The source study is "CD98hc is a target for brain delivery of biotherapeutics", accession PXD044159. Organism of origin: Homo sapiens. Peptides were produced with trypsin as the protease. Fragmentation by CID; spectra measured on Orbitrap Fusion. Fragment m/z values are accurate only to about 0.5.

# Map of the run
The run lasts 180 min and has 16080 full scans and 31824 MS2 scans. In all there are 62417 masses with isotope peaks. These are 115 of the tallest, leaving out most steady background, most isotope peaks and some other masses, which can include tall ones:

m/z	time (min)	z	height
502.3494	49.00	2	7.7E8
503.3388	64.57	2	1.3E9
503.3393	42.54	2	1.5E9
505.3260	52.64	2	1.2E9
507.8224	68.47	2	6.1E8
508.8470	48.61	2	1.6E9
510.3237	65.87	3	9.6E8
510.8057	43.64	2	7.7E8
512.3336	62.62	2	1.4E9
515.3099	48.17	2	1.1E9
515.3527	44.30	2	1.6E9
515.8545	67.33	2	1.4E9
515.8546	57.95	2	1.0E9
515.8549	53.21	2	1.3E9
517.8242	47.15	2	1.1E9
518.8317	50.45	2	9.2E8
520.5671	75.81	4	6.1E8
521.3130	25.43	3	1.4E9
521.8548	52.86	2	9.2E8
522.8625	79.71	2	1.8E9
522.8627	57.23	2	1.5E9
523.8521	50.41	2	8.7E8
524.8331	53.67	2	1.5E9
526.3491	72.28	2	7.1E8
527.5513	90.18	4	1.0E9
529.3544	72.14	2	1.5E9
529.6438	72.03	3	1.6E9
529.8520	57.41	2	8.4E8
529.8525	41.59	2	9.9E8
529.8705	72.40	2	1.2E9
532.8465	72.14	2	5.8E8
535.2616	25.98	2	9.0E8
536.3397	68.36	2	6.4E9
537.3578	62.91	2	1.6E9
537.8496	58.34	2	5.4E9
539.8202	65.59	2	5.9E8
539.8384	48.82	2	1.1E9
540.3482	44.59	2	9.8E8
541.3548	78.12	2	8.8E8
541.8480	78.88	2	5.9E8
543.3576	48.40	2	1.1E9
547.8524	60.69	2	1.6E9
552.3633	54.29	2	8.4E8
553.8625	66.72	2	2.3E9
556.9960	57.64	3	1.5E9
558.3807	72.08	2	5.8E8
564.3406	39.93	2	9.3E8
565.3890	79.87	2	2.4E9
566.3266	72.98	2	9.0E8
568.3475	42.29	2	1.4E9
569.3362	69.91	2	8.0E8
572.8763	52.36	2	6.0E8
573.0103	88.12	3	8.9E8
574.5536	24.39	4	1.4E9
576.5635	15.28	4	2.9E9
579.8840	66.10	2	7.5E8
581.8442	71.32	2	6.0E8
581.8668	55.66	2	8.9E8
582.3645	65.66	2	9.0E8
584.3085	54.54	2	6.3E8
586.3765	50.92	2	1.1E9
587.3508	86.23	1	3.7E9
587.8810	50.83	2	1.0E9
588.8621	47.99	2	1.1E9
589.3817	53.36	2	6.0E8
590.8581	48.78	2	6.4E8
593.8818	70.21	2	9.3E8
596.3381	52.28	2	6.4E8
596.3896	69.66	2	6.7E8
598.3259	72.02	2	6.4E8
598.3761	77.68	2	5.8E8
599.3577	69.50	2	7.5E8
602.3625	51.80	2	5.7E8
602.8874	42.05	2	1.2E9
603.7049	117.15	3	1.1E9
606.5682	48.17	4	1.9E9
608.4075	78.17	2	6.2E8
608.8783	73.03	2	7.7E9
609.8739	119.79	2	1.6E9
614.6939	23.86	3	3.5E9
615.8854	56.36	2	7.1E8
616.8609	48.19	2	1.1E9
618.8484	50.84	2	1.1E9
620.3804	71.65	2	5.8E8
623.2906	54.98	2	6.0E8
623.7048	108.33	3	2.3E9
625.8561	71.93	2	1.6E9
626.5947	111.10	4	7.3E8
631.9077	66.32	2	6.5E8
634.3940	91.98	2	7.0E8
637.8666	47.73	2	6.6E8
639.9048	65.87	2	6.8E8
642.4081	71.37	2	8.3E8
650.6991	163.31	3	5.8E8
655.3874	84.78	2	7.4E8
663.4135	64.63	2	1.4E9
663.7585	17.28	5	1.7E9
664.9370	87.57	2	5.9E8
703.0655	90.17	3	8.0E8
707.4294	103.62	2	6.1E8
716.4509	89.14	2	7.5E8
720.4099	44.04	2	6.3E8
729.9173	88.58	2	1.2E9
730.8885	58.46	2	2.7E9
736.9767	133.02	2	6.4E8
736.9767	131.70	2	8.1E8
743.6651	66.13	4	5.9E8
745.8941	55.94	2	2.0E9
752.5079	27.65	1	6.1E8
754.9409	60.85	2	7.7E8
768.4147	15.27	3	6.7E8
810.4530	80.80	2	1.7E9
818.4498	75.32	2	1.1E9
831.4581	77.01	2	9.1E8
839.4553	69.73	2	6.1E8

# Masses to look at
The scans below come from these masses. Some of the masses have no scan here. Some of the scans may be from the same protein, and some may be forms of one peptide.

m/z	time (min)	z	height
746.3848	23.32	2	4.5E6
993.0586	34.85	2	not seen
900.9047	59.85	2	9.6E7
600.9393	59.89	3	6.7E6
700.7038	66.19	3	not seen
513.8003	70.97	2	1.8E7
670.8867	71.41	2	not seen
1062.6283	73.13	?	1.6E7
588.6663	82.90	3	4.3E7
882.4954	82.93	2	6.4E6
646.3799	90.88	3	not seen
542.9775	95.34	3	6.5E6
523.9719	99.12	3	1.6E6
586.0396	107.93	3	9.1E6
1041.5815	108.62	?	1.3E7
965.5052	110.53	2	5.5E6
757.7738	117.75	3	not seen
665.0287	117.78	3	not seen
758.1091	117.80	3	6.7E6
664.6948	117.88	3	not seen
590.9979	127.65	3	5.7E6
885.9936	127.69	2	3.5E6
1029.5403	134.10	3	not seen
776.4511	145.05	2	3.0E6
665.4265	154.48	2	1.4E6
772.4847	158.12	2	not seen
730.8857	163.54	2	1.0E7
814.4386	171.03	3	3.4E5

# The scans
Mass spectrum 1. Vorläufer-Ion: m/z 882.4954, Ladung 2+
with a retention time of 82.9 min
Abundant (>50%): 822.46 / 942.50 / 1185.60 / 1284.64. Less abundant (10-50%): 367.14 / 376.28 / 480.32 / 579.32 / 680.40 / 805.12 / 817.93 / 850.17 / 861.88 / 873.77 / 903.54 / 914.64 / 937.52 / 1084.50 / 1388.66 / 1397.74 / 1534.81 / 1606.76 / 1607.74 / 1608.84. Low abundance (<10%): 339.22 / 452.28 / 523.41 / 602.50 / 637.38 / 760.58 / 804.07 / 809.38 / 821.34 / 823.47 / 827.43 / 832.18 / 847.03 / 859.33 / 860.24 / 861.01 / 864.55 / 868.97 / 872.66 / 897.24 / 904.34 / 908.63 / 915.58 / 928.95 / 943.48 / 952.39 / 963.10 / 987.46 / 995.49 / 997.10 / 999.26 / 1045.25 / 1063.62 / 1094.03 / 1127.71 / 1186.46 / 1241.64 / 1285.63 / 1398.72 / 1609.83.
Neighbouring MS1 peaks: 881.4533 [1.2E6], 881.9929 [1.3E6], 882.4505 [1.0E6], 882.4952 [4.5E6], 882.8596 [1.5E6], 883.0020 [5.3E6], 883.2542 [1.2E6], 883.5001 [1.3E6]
Fragment assignments: y1 +K[TMT6plex] 376.28; y2 +F 523.41; y3 +N 637.38; y5 +GQ 822.46; y6 +D 937.52; y7 +F 1084.50; y8 +T 1185.60; y9 +V 1284.64; y10 +I 1397.74; b1 +[TMT6plex]-H 367.14; b2 +I 480.32; b3 +V 579.32; b4 +T 680.40; b5 +F 827.43; b6 +D 942.50; b8 +GQ 1127.71; b9 +N 1241.64; b10 +F 1388.66; b5-H2O 809.38; a1 339.22; a2 452.28; parent-H2O²⁺ 873.77; y5+i 823.47; b6+i 943.48; y8+i 1186.46; y9+i 1285.63; y10+i 1398.72
Possible identities: {"[TMT6plex]-HIVTFDGQNFK[TMT6plex]": 0.99}
From: von Willebrand factor (VWF, P04275)

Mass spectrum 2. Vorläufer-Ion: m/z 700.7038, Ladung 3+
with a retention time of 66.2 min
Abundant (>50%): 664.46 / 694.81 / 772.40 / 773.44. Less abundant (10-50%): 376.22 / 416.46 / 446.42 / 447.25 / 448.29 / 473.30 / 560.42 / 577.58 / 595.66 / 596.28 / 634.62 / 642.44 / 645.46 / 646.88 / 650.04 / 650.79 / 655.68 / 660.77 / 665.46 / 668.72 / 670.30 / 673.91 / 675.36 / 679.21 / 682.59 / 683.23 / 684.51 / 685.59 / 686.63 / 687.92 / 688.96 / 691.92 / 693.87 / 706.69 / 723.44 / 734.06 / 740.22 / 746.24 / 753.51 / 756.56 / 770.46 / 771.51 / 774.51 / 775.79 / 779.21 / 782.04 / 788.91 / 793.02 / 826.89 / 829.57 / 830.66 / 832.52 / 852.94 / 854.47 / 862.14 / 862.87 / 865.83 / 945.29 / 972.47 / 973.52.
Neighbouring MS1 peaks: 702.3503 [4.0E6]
Fragment assignments: y1 +K[TMT6plex] 376.22; y2 +A 447.25; y3 +L 560.42; y4 +D 675.36; y5 +P 772.40; y9²⁺ 634.62; y13²⁺ 862.14; b5 832.52; b6²⁺ +L 473.30; b9²⁺ +MNH 664.46; b11²⁺ +PD 770.46; b12²⁺ or y12²⁺ 826.89; parent-H2O³⁺ 694.81
Possible identities: {"[TMT6plex]-FASHC[Carbamidomethyl]LMNHPDLAK[TMT6plex] isolated at M+1": 0.99}
From: Sister chromatid cohesion protein PDS5 homolog B (PDS5B, Q9NTI5) (or a close relative)

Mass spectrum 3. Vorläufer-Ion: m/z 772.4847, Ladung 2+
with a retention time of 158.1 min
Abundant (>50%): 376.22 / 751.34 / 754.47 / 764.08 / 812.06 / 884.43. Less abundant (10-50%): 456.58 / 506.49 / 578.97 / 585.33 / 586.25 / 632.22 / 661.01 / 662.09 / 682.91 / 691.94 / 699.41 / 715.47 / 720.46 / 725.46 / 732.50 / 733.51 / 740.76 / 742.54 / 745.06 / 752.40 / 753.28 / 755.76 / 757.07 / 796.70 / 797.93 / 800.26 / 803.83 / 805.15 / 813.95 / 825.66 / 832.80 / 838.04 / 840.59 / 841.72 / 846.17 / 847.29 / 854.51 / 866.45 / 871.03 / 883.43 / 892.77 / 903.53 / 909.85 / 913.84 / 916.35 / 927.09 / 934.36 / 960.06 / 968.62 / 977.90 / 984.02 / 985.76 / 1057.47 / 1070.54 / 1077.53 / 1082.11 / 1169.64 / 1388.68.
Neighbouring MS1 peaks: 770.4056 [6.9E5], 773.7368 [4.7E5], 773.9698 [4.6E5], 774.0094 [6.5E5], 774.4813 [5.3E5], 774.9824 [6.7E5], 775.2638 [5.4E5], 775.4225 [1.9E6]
Fragment assignments: y1 +K[TMT6plex] 376.22; y4 +AWV 732.50; b3 +[TMT6plex]-LLE 585.33; b4 +N 699.41; b6 +IA 883.43; y4-NH3 715.47; y7-H2O 1070.54; b6-NH3 866.45
Possible identities: {"[TMT6plex]-LLENIAWVK[TMT6plex]": 0.70, "[TMT6plex]-LLENLAWVK[TMT6plex]": 0.25}
From: Sister chromatid cohesion protein PDS5 homolog B (PDS5B, Q9NTI5) (or a close relative)

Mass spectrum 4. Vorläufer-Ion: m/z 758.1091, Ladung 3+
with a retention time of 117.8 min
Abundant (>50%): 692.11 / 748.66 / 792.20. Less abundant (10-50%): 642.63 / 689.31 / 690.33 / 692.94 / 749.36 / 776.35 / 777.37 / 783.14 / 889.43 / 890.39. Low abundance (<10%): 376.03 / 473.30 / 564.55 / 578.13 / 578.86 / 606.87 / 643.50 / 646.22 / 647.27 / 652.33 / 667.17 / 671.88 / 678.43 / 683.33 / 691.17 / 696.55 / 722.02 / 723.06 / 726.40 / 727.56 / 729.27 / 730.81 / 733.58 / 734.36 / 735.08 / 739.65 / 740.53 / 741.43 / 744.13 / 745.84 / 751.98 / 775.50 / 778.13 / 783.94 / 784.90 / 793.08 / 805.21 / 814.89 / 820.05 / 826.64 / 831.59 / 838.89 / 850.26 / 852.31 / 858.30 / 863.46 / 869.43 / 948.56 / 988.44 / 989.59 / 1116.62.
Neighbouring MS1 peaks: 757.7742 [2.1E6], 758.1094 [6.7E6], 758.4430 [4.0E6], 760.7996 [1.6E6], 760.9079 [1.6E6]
Fragment assignments: y4 689.31; y5 +S 776.35; y6 +L 889.43; y7 +V 988.44; y9 +GA 1116.62; b9²⁺ 606.87; b10²⁺ +A 642.63; b11²⁺ +V 692.11; b12²⁺ +L 748.66; b13²⁺ +S 792.20; b16²⁺ +PSE 948.56; b13-H2O²⁺ 783.14; a5 749.36; parent-H2O³⁺ 751.98; y4+i 690.33; y6+i 890.39
Possible identities: {"[TMT6plex]-AIHLITNYGAVLSPSEK[TMT6plex] isolated at M+1": 0.99}
From: Interleukin-1 receptor-associated kinase 3 (IRAK3, Q9Y616)

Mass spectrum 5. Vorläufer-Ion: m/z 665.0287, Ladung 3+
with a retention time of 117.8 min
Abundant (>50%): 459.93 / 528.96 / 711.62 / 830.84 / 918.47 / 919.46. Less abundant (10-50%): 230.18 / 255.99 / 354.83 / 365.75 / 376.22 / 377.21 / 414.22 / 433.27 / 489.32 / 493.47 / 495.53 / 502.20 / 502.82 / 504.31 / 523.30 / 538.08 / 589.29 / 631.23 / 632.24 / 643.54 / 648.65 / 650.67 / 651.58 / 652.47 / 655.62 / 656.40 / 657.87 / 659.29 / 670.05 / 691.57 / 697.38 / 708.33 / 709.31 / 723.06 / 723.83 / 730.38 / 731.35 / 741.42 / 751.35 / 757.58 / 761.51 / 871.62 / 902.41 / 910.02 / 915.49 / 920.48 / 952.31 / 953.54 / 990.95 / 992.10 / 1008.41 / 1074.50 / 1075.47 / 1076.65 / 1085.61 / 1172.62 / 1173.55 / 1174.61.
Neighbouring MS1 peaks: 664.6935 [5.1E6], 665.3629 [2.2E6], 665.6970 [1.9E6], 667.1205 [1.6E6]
Fragment assignments: y5 708.33; y5²⁺ 354.83; y7 +PL 918.47; y7²⁺ 459.93; y8²⁺ +A 495.53; y11²⁺ +GDT 632.24; y13²⁺ +C[Carbamidomethyl]V 761.51; b3 +[TMT6plex]-LQC[Carbamidomethyl] 631.23; b4 +V 730.38; b6 +GD 902.41; b8 +TA 1074.50; b8²⁺ 538.08; b11²⁺ +PLP 691.57; b7-H2O²⁺ 493.47; b8-H2O²⁺ 528.96; b4+i 731.35
Possible identities: {"[TMT6plex]-LQC[Carbamidomethyl]VGDTAPLPWHIR isolated at M+1": 0.99}
From: Interleukin-1 receptor-associated kinase 3 (IRAK3, Q9Y616)

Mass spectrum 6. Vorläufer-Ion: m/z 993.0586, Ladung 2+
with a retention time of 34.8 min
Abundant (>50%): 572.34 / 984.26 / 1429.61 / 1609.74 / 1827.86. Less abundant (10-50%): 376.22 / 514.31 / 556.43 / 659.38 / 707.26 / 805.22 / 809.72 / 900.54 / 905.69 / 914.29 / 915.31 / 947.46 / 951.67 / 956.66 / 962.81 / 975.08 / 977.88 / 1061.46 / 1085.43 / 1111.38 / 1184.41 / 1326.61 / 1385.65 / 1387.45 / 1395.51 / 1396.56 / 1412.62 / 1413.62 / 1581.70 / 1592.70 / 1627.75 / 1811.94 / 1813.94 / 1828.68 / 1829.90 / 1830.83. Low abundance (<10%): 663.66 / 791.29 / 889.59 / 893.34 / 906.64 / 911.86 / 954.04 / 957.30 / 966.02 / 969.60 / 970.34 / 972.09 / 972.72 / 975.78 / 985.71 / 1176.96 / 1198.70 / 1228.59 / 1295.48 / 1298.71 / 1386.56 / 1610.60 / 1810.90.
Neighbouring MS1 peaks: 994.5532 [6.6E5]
Fragment assignments: y1 +K[TMT6plex] 376.22; y3 +PV 572.34; y4 +S 659.38; y8 1085.43; y11 +PSC[Carbamidomethyl] 1429.61; b6 900.54; b8 +PN 1111.38; b9 +S 1198.70; b10 +Q 1326.61; b10²⁺ 663.66; b11 +S 1413.62; b13 +PV 1609.74; y9-NH3 1228.59; y11-NH3 1412.62; b13-NH3 1592.70; a10 1298.71; a11 1385.65; b3 or b8²⁺ 556.43; parent-H2O²⁺ 984.26; b13+i 1610.60
Possible identities: {"[TMT6plex]-GLRPSC[Carbamidomethyl]PNSQSPVK[TMT6plex]": 0.99}
From: von Willebrand factor (VWF, P04275)

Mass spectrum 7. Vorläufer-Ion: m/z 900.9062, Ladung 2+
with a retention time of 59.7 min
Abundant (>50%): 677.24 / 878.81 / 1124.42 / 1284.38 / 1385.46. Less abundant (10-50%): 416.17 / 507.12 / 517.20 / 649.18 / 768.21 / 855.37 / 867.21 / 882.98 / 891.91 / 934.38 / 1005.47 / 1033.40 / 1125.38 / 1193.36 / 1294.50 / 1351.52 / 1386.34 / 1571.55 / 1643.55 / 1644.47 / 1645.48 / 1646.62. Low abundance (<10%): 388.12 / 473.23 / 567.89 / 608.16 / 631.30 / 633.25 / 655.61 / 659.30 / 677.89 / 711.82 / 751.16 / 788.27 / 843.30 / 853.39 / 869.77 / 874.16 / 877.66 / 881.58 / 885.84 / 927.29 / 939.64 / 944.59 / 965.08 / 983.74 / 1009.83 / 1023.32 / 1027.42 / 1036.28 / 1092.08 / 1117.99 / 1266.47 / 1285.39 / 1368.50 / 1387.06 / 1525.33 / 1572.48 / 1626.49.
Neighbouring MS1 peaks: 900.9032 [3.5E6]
Fragment assignments: y5 507.12; y6 +T 608.16; y7 +C[Carbamidomethyl] 768.21; y8 +V 867.21; y9 +C[Carbamidomethyl] 1027.42; y10 +P 1124.42; y11 +C[Carbamidomethyl] 1284.38; y12 +T 1385.46; b1 +[TMT6plex]-W 416.17; b2 +T 517.20; b3 +C[Carbamidomethyl] 677.24; b5 +PC[Carbamidomethyl] 934.38; b6 +V 1033.40; b7 +C[Carbamidomethyl] 1193.36; b8 +T 1294.50; b9 +G 1351.52; b12 +SST 1626.49; y7-NH3 751.16; y12-NH3 1368.50; b3-H2O 659.30; a1 388.12; a3 649.18; a6 1005.47; parent-H2O²⁺ 891.91; y10+i 1125.38; y11+i 1285.39; y12+i 1386.34
Possible identities: {"[TMT6plex]-WTC[Carbamidomethyl]PC[Carbamidomethyl]VC[Carbamidomethyl]TGSSTR": 0.99}
From: von Willebrand factor (VWF, P04275)

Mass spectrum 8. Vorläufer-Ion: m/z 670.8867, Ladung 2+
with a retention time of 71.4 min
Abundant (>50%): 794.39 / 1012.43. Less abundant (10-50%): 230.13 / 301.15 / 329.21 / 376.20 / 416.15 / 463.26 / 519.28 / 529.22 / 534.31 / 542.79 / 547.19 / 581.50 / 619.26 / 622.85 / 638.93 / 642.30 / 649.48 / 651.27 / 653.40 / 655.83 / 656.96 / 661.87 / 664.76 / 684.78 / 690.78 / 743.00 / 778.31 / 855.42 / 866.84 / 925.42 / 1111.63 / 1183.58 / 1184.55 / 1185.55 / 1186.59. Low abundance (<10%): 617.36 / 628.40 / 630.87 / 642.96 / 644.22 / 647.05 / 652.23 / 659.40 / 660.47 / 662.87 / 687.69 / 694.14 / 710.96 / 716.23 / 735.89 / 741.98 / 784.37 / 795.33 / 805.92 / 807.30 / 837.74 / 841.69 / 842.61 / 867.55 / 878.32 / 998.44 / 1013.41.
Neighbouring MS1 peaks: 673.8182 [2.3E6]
Fragment assignments: y1 +K[TMT6plex] 376.20; y2 +S 463.26; y3 +A 534.31; y5 +PY 794.39; y6 +M 925.42; y7 +S 1012.43; b1 +[TMT6plex]-V 329.21; b2 +S 416.15; b3 +M 547.19; b4 +P 644.22; b5 +Y 807.30; b6 +A 878.32; b3-H2O 529.22; a1 301.15; a3 519.28; parent-H2O²⁺ 661.87; y5+i 795.33; y7+i 1013.41
Possible identities: {"[TMT6plex]-VSMPYASK[TMT6plex]": 0.99}
From: von Willebrand factor (VWF, P04275)

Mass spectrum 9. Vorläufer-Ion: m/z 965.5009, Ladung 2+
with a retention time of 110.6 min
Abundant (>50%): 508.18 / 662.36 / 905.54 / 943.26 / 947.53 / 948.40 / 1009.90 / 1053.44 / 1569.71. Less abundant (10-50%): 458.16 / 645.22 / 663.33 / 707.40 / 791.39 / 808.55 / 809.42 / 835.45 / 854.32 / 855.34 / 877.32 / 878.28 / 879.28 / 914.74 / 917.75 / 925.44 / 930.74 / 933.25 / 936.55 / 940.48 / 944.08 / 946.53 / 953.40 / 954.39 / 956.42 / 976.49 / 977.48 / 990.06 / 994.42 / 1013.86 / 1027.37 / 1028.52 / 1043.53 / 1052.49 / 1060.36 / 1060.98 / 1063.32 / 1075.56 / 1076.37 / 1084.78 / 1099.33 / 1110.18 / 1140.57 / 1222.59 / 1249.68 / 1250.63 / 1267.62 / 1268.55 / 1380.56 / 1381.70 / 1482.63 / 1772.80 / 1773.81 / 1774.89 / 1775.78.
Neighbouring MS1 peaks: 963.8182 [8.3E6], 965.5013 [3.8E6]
Fragment assignments: y5 662.36; y6 +Q[Deamidated] 791.39; y8 +VS 977.48; y12 1381.70; y13 +T 1482.63; y14 +S 1569.71; b5 707.40; b6 +F 854.32; b7 +V 953.40; b8 +V 1052.49; b10 +SQ[Deamidated] 1268.55; y5-NH3 645.22; b10-H2O 1250.63; a7 925.44; parent-H2O²⁺ 956.42; y5+i 663.33; b6+i 855.34
Possible identities: {"[TMT6plex]-MSTGTFVVSQ[Deamidated]PLNYR": 0.40}
From: 4-trimethylaminobutyraldehyde dehydrogenase (ALDH9A1, P49189), if the peptide is right

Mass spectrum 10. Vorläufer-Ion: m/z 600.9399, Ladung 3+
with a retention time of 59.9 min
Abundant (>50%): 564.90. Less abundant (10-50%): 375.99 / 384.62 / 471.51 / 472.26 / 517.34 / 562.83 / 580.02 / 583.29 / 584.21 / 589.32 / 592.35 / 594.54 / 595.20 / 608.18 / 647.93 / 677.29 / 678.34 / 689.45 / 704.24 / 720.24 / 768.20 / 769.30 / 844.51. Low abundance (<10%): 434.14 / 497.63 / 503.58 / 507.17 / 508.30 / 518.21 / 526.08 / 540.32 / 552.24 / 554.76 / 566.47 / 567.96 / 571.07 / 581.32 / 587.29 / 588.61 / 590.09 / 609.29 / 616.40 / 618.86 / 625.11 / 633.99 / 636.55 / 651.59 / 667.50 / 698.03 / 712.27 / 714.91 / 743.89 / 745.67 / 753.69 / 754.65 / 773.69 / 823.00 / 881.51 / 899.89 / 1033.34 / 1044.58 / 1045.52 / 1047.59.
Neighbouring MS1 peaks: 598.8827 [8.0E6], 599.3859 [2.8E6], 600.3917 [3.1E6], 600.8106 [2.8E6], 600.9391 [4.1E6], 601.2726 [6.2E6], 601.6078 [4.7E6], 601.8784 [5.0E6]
Same neutral mass as scan 7, at another charge and at about the same time. Recurring here: that scan's b3, b6, y5, y6 and y7.
Fragment assignments: y5 507.17; y6 +T 608.18; y7 +C[Carbamidomethyl] 768.20; y7²⁺ 384.62; y8²⁺ +V 434.14; y10²⁺ +PC[Carbamidomethyl] 562.83; b3 +[TMT6plex]-WTC[Carbamidomethyl] 677.29; b6 +PC[Carbamidomethyl]V 1033.34; b8²⁺ +C[Carbamidomethyl]T 647.93; b10²⁺ +GS 720.24; b9-H2O²⁺ 667.50; b6²⁺ or b2 517.34; parent-H2O³⁺ 595.20; y6+i 609.29; b3+i 678.34; y7+i 769.30
Possible identities: {"[TMT6plex]-WTC[Carbamidomethyl]PC[Carbamidomethyl]VC[Carbamidomethyl]TGSSTR": 0.99}
From: von Willebrand factor (VWF, P04275)

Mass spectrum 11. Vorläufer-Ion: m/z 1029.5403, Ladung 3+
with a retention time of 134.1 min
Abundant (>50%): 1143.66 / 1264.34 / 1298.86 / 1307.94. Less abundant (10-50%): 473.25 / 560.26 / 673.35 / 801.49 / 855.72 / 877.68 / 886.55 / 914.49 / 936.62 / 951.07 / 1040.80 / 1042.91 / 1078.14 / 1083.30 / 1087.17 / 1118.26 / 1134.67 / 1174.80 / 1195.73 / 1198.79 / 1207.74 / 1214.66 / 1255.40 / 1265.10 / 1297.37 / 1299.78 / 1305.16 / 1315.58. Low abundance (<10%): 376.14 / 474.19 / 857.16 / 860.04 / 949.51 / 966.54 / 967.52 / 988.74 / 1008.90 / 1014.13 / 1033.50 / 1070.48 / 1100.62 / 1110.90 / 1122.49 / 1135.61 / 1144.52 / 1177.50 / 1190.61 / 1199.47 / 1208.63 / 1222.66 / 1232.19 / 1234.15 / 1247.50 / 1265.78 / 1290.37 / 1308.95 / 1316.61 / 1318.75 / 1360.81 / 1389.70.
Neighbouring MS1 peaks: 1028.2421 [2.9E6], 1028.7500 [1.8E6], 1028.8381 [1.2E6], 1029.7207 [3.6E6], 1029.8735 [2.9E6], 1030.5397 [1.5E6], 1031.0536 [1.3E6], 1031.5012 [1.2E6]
Fragment assignments: y1 +K[TMT6plex] 376.14; y2 +P 473.25; y3 +S 560.26; y4 +L 673.35; y5 +Q 801.49; y6 +L 914.49; y9 +EFQ 1318.75; y13²⁺ 886.55; b8 966.54; b10 +TF 1214.66; b11 +T 1315.58; b16²⁺ 949.51; b18²⁺ +FQ 1087.17; b19²⁺ +L 1143.66; b20²⁺ +Q 1207.74; b21²⁺ +L 1264.34; b22²⁺ +S 1307.94; b17-H2O²⁺ 1014.13; b18-H2O²⁺ 1078.14; b22-H2O²⁺ 1298.86; y17²⁺ or b19-H2O²⁺ 1134.67; y2+i 474.19; b11+i 1316.61
Possible identities: {"FNHLGHIFTFTPQNNEFQLQLSPK[TMT6plex]": 0.99}
From: von Willebrand factor (VWF, P04275)

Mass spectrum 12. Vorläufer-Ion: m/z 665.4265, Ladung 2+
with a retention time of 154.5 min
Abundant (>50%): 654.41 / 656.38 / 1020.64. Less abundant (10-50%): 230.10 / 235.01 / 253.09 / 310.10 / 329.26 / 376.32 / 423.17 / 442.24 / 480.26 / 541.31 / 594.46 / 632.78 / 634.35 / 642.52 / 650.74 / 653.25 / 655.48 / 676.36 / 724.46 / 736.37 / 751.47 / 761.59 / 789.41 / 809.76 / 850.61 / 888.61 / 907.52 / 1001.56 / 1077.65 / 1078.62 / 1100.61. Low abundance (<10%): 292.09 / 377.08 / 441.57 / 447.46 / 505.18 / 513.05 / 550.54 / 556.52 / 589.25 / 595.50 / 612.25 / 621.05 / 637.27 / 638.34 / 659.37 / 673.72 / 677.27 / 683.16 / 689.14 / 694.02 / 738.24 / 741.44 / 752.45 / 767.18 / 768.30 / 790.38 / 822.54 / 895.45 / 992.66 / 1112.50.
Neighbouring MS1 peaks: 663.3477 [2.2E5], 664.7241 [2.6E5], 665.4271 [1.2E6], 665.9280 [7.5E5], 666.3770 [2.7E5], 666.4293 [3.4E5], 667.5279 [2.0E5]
Fragment assignments: y2 +PH 253.09; y3 +G 310.10; y4 +I 423.17; y5 +G 480.26; y7 +PV 676.36; y8 +I 789.41; y9 +V 888.61; y10 +I 1001.56; b1 +[TMT6plex]-V 329.26; b2 +I 442.24; b3 +V 541.31; b4 +I 654.41; b5 +P 751.47; b6 +V 850.61; b7 +G 907.52; b8 +I 1020.64; b9 +G 1077.65; y2-H2O 235.01; y3-H2O 292.09; a6 822.54; a8 992.66; parent-H2O²⁺ 656.38; b4+i 655.48; y7+i 677.27; b5+i 752.45; y8+i 790.38; b9+i 1078.62
Possible identities: {"[TMT6plex]-VIVIPVGIGPH": 0.99}
From: von Willebrand factor (VWF, P04275)

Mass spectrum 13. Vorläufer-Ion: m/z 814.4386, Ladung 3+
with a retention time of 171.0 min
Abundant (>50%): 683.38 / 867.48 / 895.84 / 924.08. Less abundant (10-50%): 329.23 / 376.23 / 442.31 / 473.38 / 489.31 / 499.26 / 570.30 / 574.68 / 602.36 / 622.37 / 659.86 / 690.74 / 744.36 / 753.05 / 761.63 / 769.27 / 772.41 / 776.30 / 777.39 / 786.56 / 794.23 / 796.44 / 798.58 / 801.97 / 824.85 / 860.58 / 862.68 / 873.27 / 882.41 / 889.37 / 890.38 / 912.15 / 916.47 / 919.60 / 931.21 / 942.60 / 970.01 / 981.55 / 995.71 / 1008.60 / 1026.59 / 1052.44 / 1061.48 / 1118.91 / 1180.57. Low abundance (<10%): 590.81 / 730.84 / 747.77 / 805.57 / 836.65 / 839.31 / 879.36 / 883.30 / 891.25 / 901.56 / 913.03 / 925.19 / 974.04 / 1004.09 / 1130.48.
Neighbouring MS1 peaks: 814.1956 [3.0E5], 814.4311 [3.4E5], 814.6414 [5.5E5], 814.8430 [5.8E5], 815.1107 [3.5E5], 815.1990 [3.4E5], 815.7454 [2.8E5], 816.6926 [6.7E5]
Fragment assignments: y6 769.27; y7 +I 882.41; y8 +V 981.55; y9 +A 1052.44; y11 +GA 1180.57; y11²⁺ 590.81; y13²⁺ +SI 690.74; b5 776.30; b6 +L 889.37; b8 +GD 1061.48; b11²⁺ +SIG 659.86; b13²⁺ +AA 730.84; b16²⁺ +VIE 901.56; b17²⁺ +H 970.01; b18²⁺ +L 1026.59; b9-H2O 1130.48; b5+i 777.39; y7+i 883.30
Possible identities: {"[TMT6plex]-TMTNVLGDSIGAAVIEHLSQR": 0.99}
From: Excitatory amino acid transporter 4 (SLC1A6, P48664)

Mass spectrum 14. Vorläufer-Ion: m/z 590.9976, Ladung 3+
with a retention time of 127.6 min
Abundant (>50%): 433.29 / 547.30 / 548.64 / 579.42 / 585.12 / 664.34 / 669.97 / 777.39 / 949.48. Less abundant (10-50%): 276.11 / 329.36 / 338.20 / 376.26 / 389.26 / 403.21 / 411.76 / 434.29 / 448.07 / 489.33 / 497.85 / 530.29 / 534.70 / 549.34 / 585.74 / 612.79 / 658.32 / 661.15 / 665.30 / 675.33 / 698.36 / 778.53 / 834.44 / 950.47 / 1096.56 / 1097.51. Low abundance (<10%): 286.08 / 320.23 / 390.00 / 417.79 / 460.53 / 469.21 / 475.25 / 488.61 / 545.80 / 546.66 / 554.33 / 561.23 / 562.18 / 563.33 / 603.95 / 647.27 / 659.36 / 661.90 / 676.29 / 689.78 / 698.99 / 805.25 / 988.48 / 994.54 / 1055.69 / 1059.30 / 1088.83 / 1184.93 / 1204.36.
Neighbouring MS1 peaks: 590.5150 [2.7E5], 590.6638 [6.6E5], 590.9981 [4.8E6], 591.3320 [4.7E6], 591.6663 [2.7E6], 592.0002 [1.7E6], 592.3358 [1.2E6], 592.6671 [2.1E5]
Fragment assignments: y1 +K[TMT6plex] 376.26; y2 +G 433.29; y3 +N 547.30; y4 +Q 675.33; y4²⁺ 338.20; y5²⁺ +F 411.76; y6²⁺ +D 469.21; y7 +G 994.54; y7²⁺ 497.85; y8²⁺ +I 554.33; b3²⁺ +[TMT6plex]-SFS 276.11; b4 +I 664.34; b5 +I 777.39; b5²⁺ 389.26; b6 +G 834.44; b6²⁺ 417.79; b7 +D 949.48; b7²⁺ 475.25; b8 +F 1096.56; b8²⁺ 548.64; b9²⁺ +Q 612.79; b10²⁺ +N 669.97; b11²⁺ +G 698.36; y3-NH3 530.29; y4-NH3 658.32; b9-H2O²⁺ 603.95; parent-H2O³⁺ 585.12; y2+i 434.29; y4-NH3+i 659.36; b4+i 665.30; y4+i 676.29; b5+i 778.53; b7+i 950.47; b8+i 1097.51
Possible identities: {"[TMT6plex]-SFSIIGDFQNGK[TMT6plex]": 0.99}
From: von Willebrand factor (VWF, P04275)

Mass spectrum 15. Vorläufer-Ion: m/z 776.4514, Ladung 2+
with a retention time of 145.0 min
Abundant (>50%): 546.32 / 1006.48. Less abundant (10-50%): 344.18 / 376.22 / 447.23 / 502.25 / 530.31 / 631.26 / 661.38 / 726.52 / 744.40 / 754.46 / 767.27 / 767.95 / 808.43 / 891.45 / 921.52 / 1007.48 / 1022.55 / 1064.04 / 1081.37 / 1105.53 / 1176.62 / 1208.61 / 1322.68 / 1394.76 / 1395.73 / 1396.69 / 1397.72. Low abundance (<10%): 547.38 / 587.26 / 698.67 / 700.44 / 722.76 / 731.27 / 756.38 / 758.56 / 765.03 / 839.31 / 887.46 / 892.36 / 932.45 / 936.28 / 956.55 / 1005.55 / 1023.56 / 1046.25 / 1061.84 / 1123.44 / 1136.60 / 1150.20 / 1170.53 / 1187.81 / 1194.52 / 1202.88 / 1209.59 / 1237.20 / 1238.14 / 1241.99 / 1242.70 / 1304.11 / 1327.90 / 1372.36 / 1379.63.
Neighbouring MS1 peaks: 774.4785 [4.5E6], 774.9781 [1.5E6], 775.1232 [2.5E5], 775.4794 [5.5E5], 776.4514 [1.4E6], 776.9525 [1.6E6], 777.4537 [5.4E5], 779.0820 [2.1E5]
Fragment assignments: y1 +K[TMT6plex] 376.22; y3 +GL 546.32; y4 +D 661.38; y5 +F 808.43; y7 +LT 1022.55; b2 +[TMT6plex]-HY 530.31; b4 +LT 744.40; b5 +F 891.45; b6 +D 1006.48; b8 +GL 1176.62; y7-NH3 1005.55; a2 502.25; parent-H2O²⁺ 767.27; y3+i 547.38; b5+i 892.36; b6+i 1007.48; y7+i 1023.56
Possible identities: {"[TMT6plex]-HYLTFDGLK[TMT6plex]": 0.95}
From: von Willebrand factor (VWF, P04275)

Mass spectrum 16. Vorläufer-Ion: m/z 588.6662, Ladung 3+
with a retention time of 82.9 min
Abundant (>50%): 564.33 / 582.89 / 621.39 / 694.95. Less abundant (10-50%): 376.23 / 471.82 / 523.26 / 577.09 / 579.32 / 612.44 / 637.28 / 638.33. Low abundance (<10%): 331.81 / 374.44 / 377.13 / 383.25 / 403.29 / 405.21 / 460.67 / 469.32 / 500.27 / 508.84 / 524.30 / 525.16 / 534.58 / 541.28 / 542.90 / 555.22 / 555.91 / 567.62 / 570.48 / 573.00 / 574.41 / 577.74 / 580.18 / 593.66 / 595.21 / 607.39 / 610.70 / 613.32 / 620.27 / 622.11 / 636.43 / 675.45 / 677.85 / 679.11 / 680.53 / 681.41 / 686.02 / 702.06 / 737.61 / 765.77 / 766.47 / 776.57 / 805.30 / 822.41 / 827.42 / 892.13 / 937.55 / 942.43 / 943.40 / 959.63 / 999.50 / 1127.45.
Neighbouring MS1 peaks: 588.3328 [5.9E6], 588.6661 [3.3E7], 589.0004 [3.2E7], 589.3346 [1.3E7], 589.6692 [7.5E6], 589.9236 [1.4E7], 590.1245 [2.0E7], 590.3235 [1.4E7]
Same neutral mass as scan 1, in a different charge state and at about the same time. The peaks in common include scan 1's b5, b6, b8, y1, y2, y3, y5 and y6.
Fragment assignments: y1 +K[TMT6plex] 376.23; y2 +F 523.26; y3 +N 637.28; y5 +GQ 822.41; y6 +D 937.55; y6²⁺ 469.32; y7²⁺ +F 542.90; b3 +[TMT6plex]-HIV 579.32; b4 +T 680.53; b5 +F 827.42; b6 +D 942.43; b6²⁺ 471.82; b7 +G 999.50; b7²⁺ 500.27; b8 +Q 1127.45; b8²⁺ 564.33; b9²⁺ +N 621.39; b10²⁺ +F 694.95; y3-NH3 620.27; b9-H2O²⁺ 612.44; b10-H2O²⁺ 686.02; parent-H2O³⁺ 582.89; y1+i 377.13; y2+i 524.30; b3+i 580.18; y3+i 638.33; b4+i 681.41; b6+i 943.40
Possible identities: {"[TMT6plex]-HIVTFDGQNFK[TMT6plex]": 0.99}
From: von Willebrand factor (VWF, P04275)

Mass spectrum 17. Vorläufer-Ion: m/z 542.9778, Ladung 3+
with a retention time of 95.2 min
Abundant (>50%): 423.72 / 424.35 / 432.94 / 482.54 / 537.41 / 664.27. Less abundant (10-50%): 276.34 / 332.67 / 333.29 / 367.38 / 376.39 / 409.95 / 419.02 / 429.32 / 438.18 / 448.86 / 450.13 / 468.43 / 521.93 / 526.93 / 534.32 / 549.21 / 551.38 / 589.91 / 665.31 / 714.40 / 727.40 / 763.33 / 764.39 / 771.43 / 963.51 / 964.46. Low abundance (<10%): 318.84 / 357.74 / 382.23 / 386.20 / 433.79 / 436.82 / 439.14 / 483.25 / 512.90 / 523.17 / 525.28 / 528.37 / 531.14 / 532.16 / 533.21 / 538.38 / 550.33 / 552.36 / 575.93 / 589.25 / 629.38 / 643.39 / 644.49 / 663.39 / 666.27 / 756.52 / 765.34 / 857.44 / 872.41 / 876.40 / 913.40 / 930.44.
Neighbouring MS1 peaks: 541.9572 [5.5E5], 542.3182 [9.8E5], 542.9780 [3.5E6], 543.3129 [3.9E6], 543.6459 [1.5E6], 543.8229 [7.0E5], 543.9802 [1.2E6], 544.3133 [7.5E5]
Fragment assignments: y3 +M[Oxidation]QR 450.13; y4 +V 549.21; y5 +D 664.27; y6 +V 763.33; y6²⁺ 382.23; y7 +L 876.40; b2 +[TMT6plex]-AH 438.18; b3 +L 551.38; b3²⁺ 276.34; b5²⁺ +LS 376.39; b6²⁺ +L 432.94; b9²⁺ +VDV 589.25; b11²⁺ +M[Oxidation]Q 727.40; y4-NH3 532.16; b3-H2O 533.21; b6-H2O²⁺ 423.72; b4²⁺ or y5²⁺ 332.67; b7²⁺ or y8²⁺ 482.54; y8 or b7 963.51
Possible identities: {"[TMT6plex]-AHLLSLVDVM[Oxidation]QR": 0.99}
From: von Willebrand factor (VWF, P04275)

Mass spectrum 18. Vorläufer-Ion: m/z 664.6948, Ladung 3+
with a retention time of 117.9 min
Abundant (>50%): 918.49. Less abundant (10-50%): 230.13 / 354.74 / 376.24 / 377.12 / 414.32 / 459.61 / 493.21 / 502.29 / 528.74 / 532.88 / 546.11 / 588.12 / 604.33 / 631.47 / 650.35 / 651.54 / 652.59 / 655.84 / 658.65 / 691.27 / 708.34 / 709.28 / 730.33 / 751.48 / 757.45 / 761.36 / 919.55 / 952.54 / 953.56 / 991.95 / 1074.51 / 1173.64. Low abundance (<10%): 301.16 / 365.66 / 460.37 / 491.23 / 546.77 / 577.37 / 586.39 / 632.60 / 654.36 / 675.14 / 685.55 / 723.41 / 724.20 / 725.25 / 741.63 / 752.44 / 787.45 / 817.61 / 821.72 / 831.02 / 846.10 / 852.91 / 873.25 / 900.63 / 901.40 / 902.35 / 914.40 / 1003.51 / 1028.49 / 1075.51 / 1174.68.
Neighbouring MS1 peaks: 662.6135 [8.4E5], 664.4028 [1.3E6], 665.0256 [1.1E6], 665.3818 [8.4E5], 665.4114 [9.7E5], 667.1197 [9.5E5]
Fragment assignments: y5 708.34; y5²⁺ 354.74; y7 +PL 918.49; y7²⁺ 459.61; y9²⁺ +TA 546.11; y13²⁺ 761.36; b4 730.33; b5 +G 787.45; b6 +D 902.35; b7 +T 1003.51; b7²⁺ 502.29; b8 +A 1074.51; b9²⁺ +P 586.39; b13²⁺ 852.91; b7-H2O²⁺ 493.21; b8-H2O²⁺ 528.74; b9-H2O²⁺ 577.37; b14-H2O²⁺ 900.63; b11²⁺ or y5-NH3 691.27; parent-H2O³⁺ 658.65; y5+i 709.28; y7+i 919.55; b8+i 1075.51
Possible identities: {"[TMT6plex]-LQC[Carbamidomethyl]VGDTAPLPWHIR": 0.99}
From: Interleukin-1 receptor-associated kinase 3 (IRAK3, Q9Y616)

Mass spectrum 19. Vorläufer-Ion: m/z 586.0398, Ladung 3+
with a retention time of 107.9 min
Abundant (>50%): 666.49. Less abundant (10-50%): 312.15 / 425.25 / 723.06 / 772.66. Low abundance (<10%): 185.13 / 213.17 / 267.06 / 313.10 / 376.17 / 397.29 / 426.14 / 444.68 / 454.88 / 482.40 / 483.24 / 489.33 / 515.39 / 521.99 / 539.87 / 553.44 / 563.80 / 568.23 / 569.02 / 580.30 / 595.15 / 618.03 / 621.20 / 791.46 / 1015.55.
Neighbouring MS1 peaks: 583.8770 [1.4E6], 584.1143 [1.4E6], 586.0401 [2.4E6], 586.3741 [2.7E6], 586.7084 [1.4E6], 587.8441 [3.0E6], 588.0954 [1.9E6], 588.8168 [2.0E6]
Fragment assignments: y2 +LK[TMT6plex] 489.33; y7²⁺ 483.24; y11²⁺ 666.49; y11³⁺ 444.68; y12²⁺ +I 723.06; y12³⁺ 482.40; y13²⁺ +V 772.66; y13³⁺ 515.39; b2 +VI 213.17; b3 +V 312.15; b4 +I 425.25; b8 791.46; a2 185.13; a4 397.29; b4+i 426.14
Possible identities: {"VIVIPVGIGPHANLK[TMT6plex]": 0.99}
From: von Willebrand factor (VWF, P04275)

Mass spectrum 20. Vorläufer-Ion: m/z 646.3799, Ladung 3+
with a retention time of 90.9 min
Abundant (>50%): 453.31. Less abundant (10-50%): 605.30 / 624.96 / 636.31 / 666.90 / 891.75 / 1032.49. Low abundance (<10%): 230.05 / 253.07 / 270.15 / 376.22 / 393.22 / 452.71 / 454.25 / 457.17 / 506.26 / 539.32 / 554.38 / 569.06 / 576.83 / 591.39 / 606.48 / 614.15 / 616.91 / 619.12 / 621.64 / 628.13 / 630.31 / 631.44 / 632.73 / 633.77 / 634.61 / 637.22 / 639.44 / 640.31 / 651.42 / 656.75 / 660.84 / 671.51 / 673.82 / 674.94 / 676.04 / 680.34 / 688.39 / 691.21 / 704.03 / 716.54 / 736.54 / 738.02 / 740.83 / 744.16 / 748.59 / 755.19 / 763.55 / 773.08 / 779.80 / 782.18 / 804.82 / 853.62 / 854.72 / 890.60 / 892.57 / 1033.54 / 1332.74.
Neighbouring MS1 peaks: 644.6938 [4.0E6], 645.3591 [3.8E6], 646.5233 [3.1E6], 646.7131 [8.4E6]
Fragment assignments: y1 +K[TMT6plex] 376.22; y2 +Y 539.32; y2²⁺ 270.15; y3 +P 636.31; y5²⁺ +LR 453.31; y9 1332.74; y9²⁺ 666.90; y10²⁺ +V 716.54; b1 +[TMT6plex]-Y 393.22; b2 +I 506.26; b3 +V 605.30; b7 1032.49; b9²⁺ +LR 651.42; parent-H2O³⁺ 640.31; b3+i 606.48; y3+i 637.22; b7+i 1033.54
Possible identities: {"[TMT6plex]-YIVPSQDLRPYK[TMT6plex]": 0.99}
From: Interleukin-1 receptor-associated kinase 3 (IRAK3, Q9Y616)

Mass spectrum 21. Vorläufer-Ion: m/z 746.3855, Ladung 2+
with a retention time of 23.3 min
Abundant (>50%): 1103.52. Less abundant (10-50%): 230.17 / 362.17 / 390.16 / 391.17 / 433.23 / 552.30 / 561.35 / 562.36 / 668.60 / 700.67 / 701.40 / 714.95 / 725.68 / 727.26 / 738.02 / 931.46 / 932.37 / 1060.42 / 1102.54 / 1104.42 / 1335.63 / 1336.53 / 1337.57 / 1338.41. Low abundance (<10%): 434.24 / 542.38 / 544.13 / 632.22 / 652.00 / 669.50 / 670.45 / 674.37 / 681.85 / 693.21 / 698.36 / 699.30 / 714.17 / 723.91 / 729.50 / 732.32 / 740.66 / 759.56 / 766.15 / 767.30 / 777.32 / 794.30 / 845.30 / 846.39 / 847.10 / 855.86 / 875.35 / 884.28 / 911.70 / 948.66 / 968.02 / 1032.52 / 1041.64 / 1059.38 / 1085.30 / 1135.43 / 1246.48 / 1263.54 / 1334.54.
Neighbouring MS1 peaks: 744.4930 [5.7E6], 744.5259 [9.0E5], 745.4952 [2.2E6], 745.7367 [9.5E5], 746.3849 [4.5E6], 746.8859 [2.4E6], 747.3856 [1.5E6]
Fragment assignments: y2 +GK[TMT6plex] 433.23; y3 +Q 561.35; y4 +H 698.36; y7 +PC[Carbamidomethyl]F 1102.54; b1 +[TMT6plex]-C[Carbamidomethyl] 390.16; b4 +PC[Carbamidomethyl]F 794.30; b5 +H 931.46; b6 +Q 1059.38; b4-NH3 777.32; a1 362.17; y2+i 434.24
Possible identities: {"[TMT6plex]-C[Carbamidomethyl]PC[Carbamidomethyl]FHQGK[TMT6plex]": 0.98}
From: von Willebrand factor (VWF, P04275)

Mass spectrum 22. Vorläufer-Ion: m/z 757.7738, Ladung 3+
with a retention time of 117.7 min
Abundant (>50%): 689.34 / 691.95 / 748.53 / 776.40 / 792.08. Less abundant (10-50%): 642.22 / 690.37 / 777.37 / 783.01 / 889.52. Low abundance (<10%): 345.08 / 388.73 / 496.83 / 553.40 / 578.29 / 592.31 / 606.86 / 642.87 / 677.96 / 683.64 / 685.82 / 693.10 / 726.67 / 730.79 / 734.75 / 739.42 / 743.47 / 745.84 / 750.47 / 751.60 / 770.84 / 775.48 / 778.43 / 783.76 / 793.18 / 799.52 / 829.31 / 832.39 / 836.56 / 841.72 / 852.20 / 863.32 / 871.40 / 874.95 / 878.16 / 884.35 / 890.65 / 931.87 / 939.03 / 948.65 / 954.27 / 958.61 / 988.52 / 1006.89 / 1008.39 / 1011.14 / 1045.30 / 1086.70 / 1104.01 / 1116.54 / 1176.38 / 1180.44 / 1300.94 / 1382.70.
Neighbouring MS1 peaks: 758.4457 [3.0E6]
Fragment assignments: y3 +SEK[TMT6plex] 592.31; y4 +P 689.34; y5 +S 776.40; y6 +L 889.52; y7 +V 988.52; y9 +GA 1116.54; b7²⁺ 496.83; b8²⁺ +Y 578.29; b9²⁺ +G 606.86; b10²⁺ +A 642.22; b11 +V 1382.70; b11²⁺ 691.95; b12²⁺ +L 748.53; b13²⁺ +S 792.08; b16²⁺ +PSE 948.65; b13-H2O²⁺ 783.01; y4+i 690.37; y6+i 890.65
Possible identities: {"[TMT6plex]-AIHLITNYGAVLSPSEK[TMT6plex]": 0.99}
From: Interleukin-1 receptor-associated kinase 3 (IRAK3, Q9Y616)

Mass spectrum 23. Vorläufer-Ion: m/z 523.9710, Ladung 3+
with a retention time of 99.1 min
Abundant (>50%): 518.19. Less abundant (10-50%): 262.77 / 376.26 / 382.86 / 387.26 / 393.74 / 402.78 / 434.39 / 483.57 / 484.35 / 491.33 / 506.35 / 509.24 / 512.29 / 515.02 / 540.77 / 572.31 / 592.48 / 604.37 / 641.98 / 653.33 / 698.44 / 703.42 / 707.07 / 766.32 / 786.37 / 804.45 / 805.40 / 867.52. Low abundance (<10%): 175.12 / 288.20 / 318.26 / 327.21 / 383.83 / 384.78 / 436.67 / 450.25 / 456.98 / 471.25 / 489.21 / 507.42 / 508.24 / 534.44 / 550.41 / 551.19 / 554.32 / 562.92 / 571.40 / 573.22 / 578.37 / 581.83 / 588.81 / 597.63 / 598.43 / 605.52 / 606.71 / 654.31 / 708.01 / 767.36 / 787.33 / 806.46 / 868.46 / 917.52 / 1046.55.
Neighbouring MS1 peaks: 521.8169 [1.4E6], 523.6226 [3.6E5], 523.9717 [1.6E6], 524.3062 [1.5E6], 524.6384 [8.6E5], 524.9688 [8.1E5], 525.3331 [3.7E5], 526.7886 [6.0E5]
Fragment assignments: y1 +R 175.12; y2 +L 288.20; y3 +V 387.26; y4²⁺ +H 262.77; y5 +E 653.33; y5²⁺ 327.21; y6 +L 766.32; y7 +T 867.52; y7²⁺ 434.39; y9²⁺ +TM 550.41; b2 +[TMT6plex]-LQ 471.25; b3 +T 572.31; b4 +M 703.42; b5 +T 804.45; b5²⁺ 402.78; b6 +L 917.52; b7 +E 1046.55; b8²⁺ +H 592.48; b9²⁺ +V 641.98; b10²⁺ +L 698.44; y4-H2O 506.35; y5-H2O²⁺ 318.26; b3-H2O 554.32; b5-H2O²⁺ 393.74; b6-H2O²⁺ 450.25; b7-H2O²⁺ 515.02; parent-H2O³⁺ 518.19; b3+i 573.22; y5+i 654.31; y6+i 767.36; b5+i 805.40; y7+i 868.46
Possible identities: {"[TMT6plex]-LQTMTLEHVLR": 0.99}
From: Excitatory amino acid transporter 4 (SLC1A6, P48664)

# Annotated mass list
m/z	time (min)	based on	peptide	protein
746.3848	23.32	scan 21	[TMT6plex]-C[Carbamidomethyl]PC[Carbamidomethyl]FHQGK[TMT6plex]	VWF
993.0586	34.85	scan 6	[TMT6plex]-GLRPSC[Carbamidomethyl]PNSQSPVK[TMT6plex]	VWF
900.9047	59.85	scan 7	[TMT6plex]-WTC[Carbamidomethyl]PC[Carbamidomethyl]VC[Carbamidomethyl]TGSSTR	VWF
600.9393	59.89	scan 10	[TMT6plex]-WTC[Carbamidomethyl]PC[Carbamidomethyl]VC[Carbamidomethyl]TGSSTR	VWF
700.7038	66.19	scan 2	[TMT6plex]-FASHC[Carbamidomethyl]LMNHPDLAK[TMT6plex] isolated at M+1	PDS5B (or a close relative)
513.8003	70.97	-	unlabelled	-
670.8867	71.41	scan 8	[TMT6plex]-VSMPYASK[TMT6plex]	VWF
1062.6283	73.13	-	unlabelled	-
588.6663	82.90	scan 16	[TMT6plex]-HIVTFDGQNFK[TMT6plex]	VWF
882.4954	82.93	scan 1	[TMT6plex]-HIVTFDGQNFK[TMT6plex]	VWF
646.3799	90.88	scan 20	[TMT6plex]-YIVPSQDLRPYK[TMT6plex]	IRAK3
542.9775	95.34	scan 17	[TMT6plex]-AHLLSLVDVM[Oxidation]QR	VWF
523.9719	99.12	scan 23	[TMT6plex]-LQTMTLEHVLR	SLC1A6
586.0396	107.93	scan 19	VIVIPVGIGPHANLK[TMT6plex]	VWF
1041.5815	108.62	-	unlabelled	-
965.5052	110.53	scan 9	[TMT6plex]-MSTGTFVVSQ[Deamidated]PLNYR (only a guess)	ALDH9A1, if the peptide is right
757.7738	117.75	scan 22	[TMT6plex]-AIHLITNYGAVLSPSEK[TMT6plex]	IRAK3
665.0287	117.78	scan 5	[TMT6plex]-LQC[Carbamidomethyl]VGDTAPLPWHIR isolated at M+1	IRAK3
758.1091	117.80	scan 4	[TMT6plex]-AIHLITNYGAVLSPSEK[TMT6plex] isolated at M+1	IRAK3
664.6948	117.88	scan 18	[TMT6plex]-LQC[Carbamidomethyl]VGDTAPLPWHIR	IRAK3
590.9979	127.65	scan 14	[TMT6plex]-SFSIIGDFQNGK[TMT6plex]	VWF
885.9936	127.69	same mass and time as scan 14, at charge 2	[TMT6plex]-SFSIIGDFQNGK[TMT6plex]	VWF
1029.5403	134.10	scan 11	FNHLGHIFTFTPQNNEFQLQLSPK[TMT6plex]	VWF
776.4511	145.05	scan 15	[TMT6plex]-HYLTFDGLK[TMT6plex]	VWF
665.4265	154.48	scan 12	[TMT6plex]-VIVIPVGIGPH	VWF
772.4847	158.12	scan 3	[TMT6plex]-LLENIAWVK[TMT6plex] (I or L uncertain)	PDS5B (or a close relative)
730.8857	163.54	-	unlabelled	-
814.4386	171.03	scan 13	[TMT6plex]-TMTNVLGDSIGAAVIEHLSQR	SLC1A6

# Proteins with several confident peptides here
- Scans 1, 6, 7, 8, 10, 11, 12, 14, 15, 16, 17, 19 and 21: 11 peptides of von Willebrand factor (VWF, P04275). These scans cover residues 69-80, 109-116, 827-834, 874-882, 1409-1423, 1752-1763, 1922-1935, 1944-1967 and 2052-2075 of its 2813 residues.
- Scans 2 and 3: 2 peptides of Sister chromatid cohesion protein PDS5 homolog B (PDS5B, Q9NTI5). These scans cover residues 131-139 and 336-349 of its 1447 residues. Each could also come from a close relative.
- Scans 4, 5, 18, 20 and 22: 3 peptides of Interleukin-1 receptor-associated kinase 3 (IRAK3, Q9Y616). These scans cover residues 98-114, 253-267 and 547-558 of its 596 residues.
- Scans 13 and 23: 2 peptides of Excitatory amino acid transporter 4 (SLC1A6, P48664). These scans cover residues 41-51 and 505-525 of its 564 residues.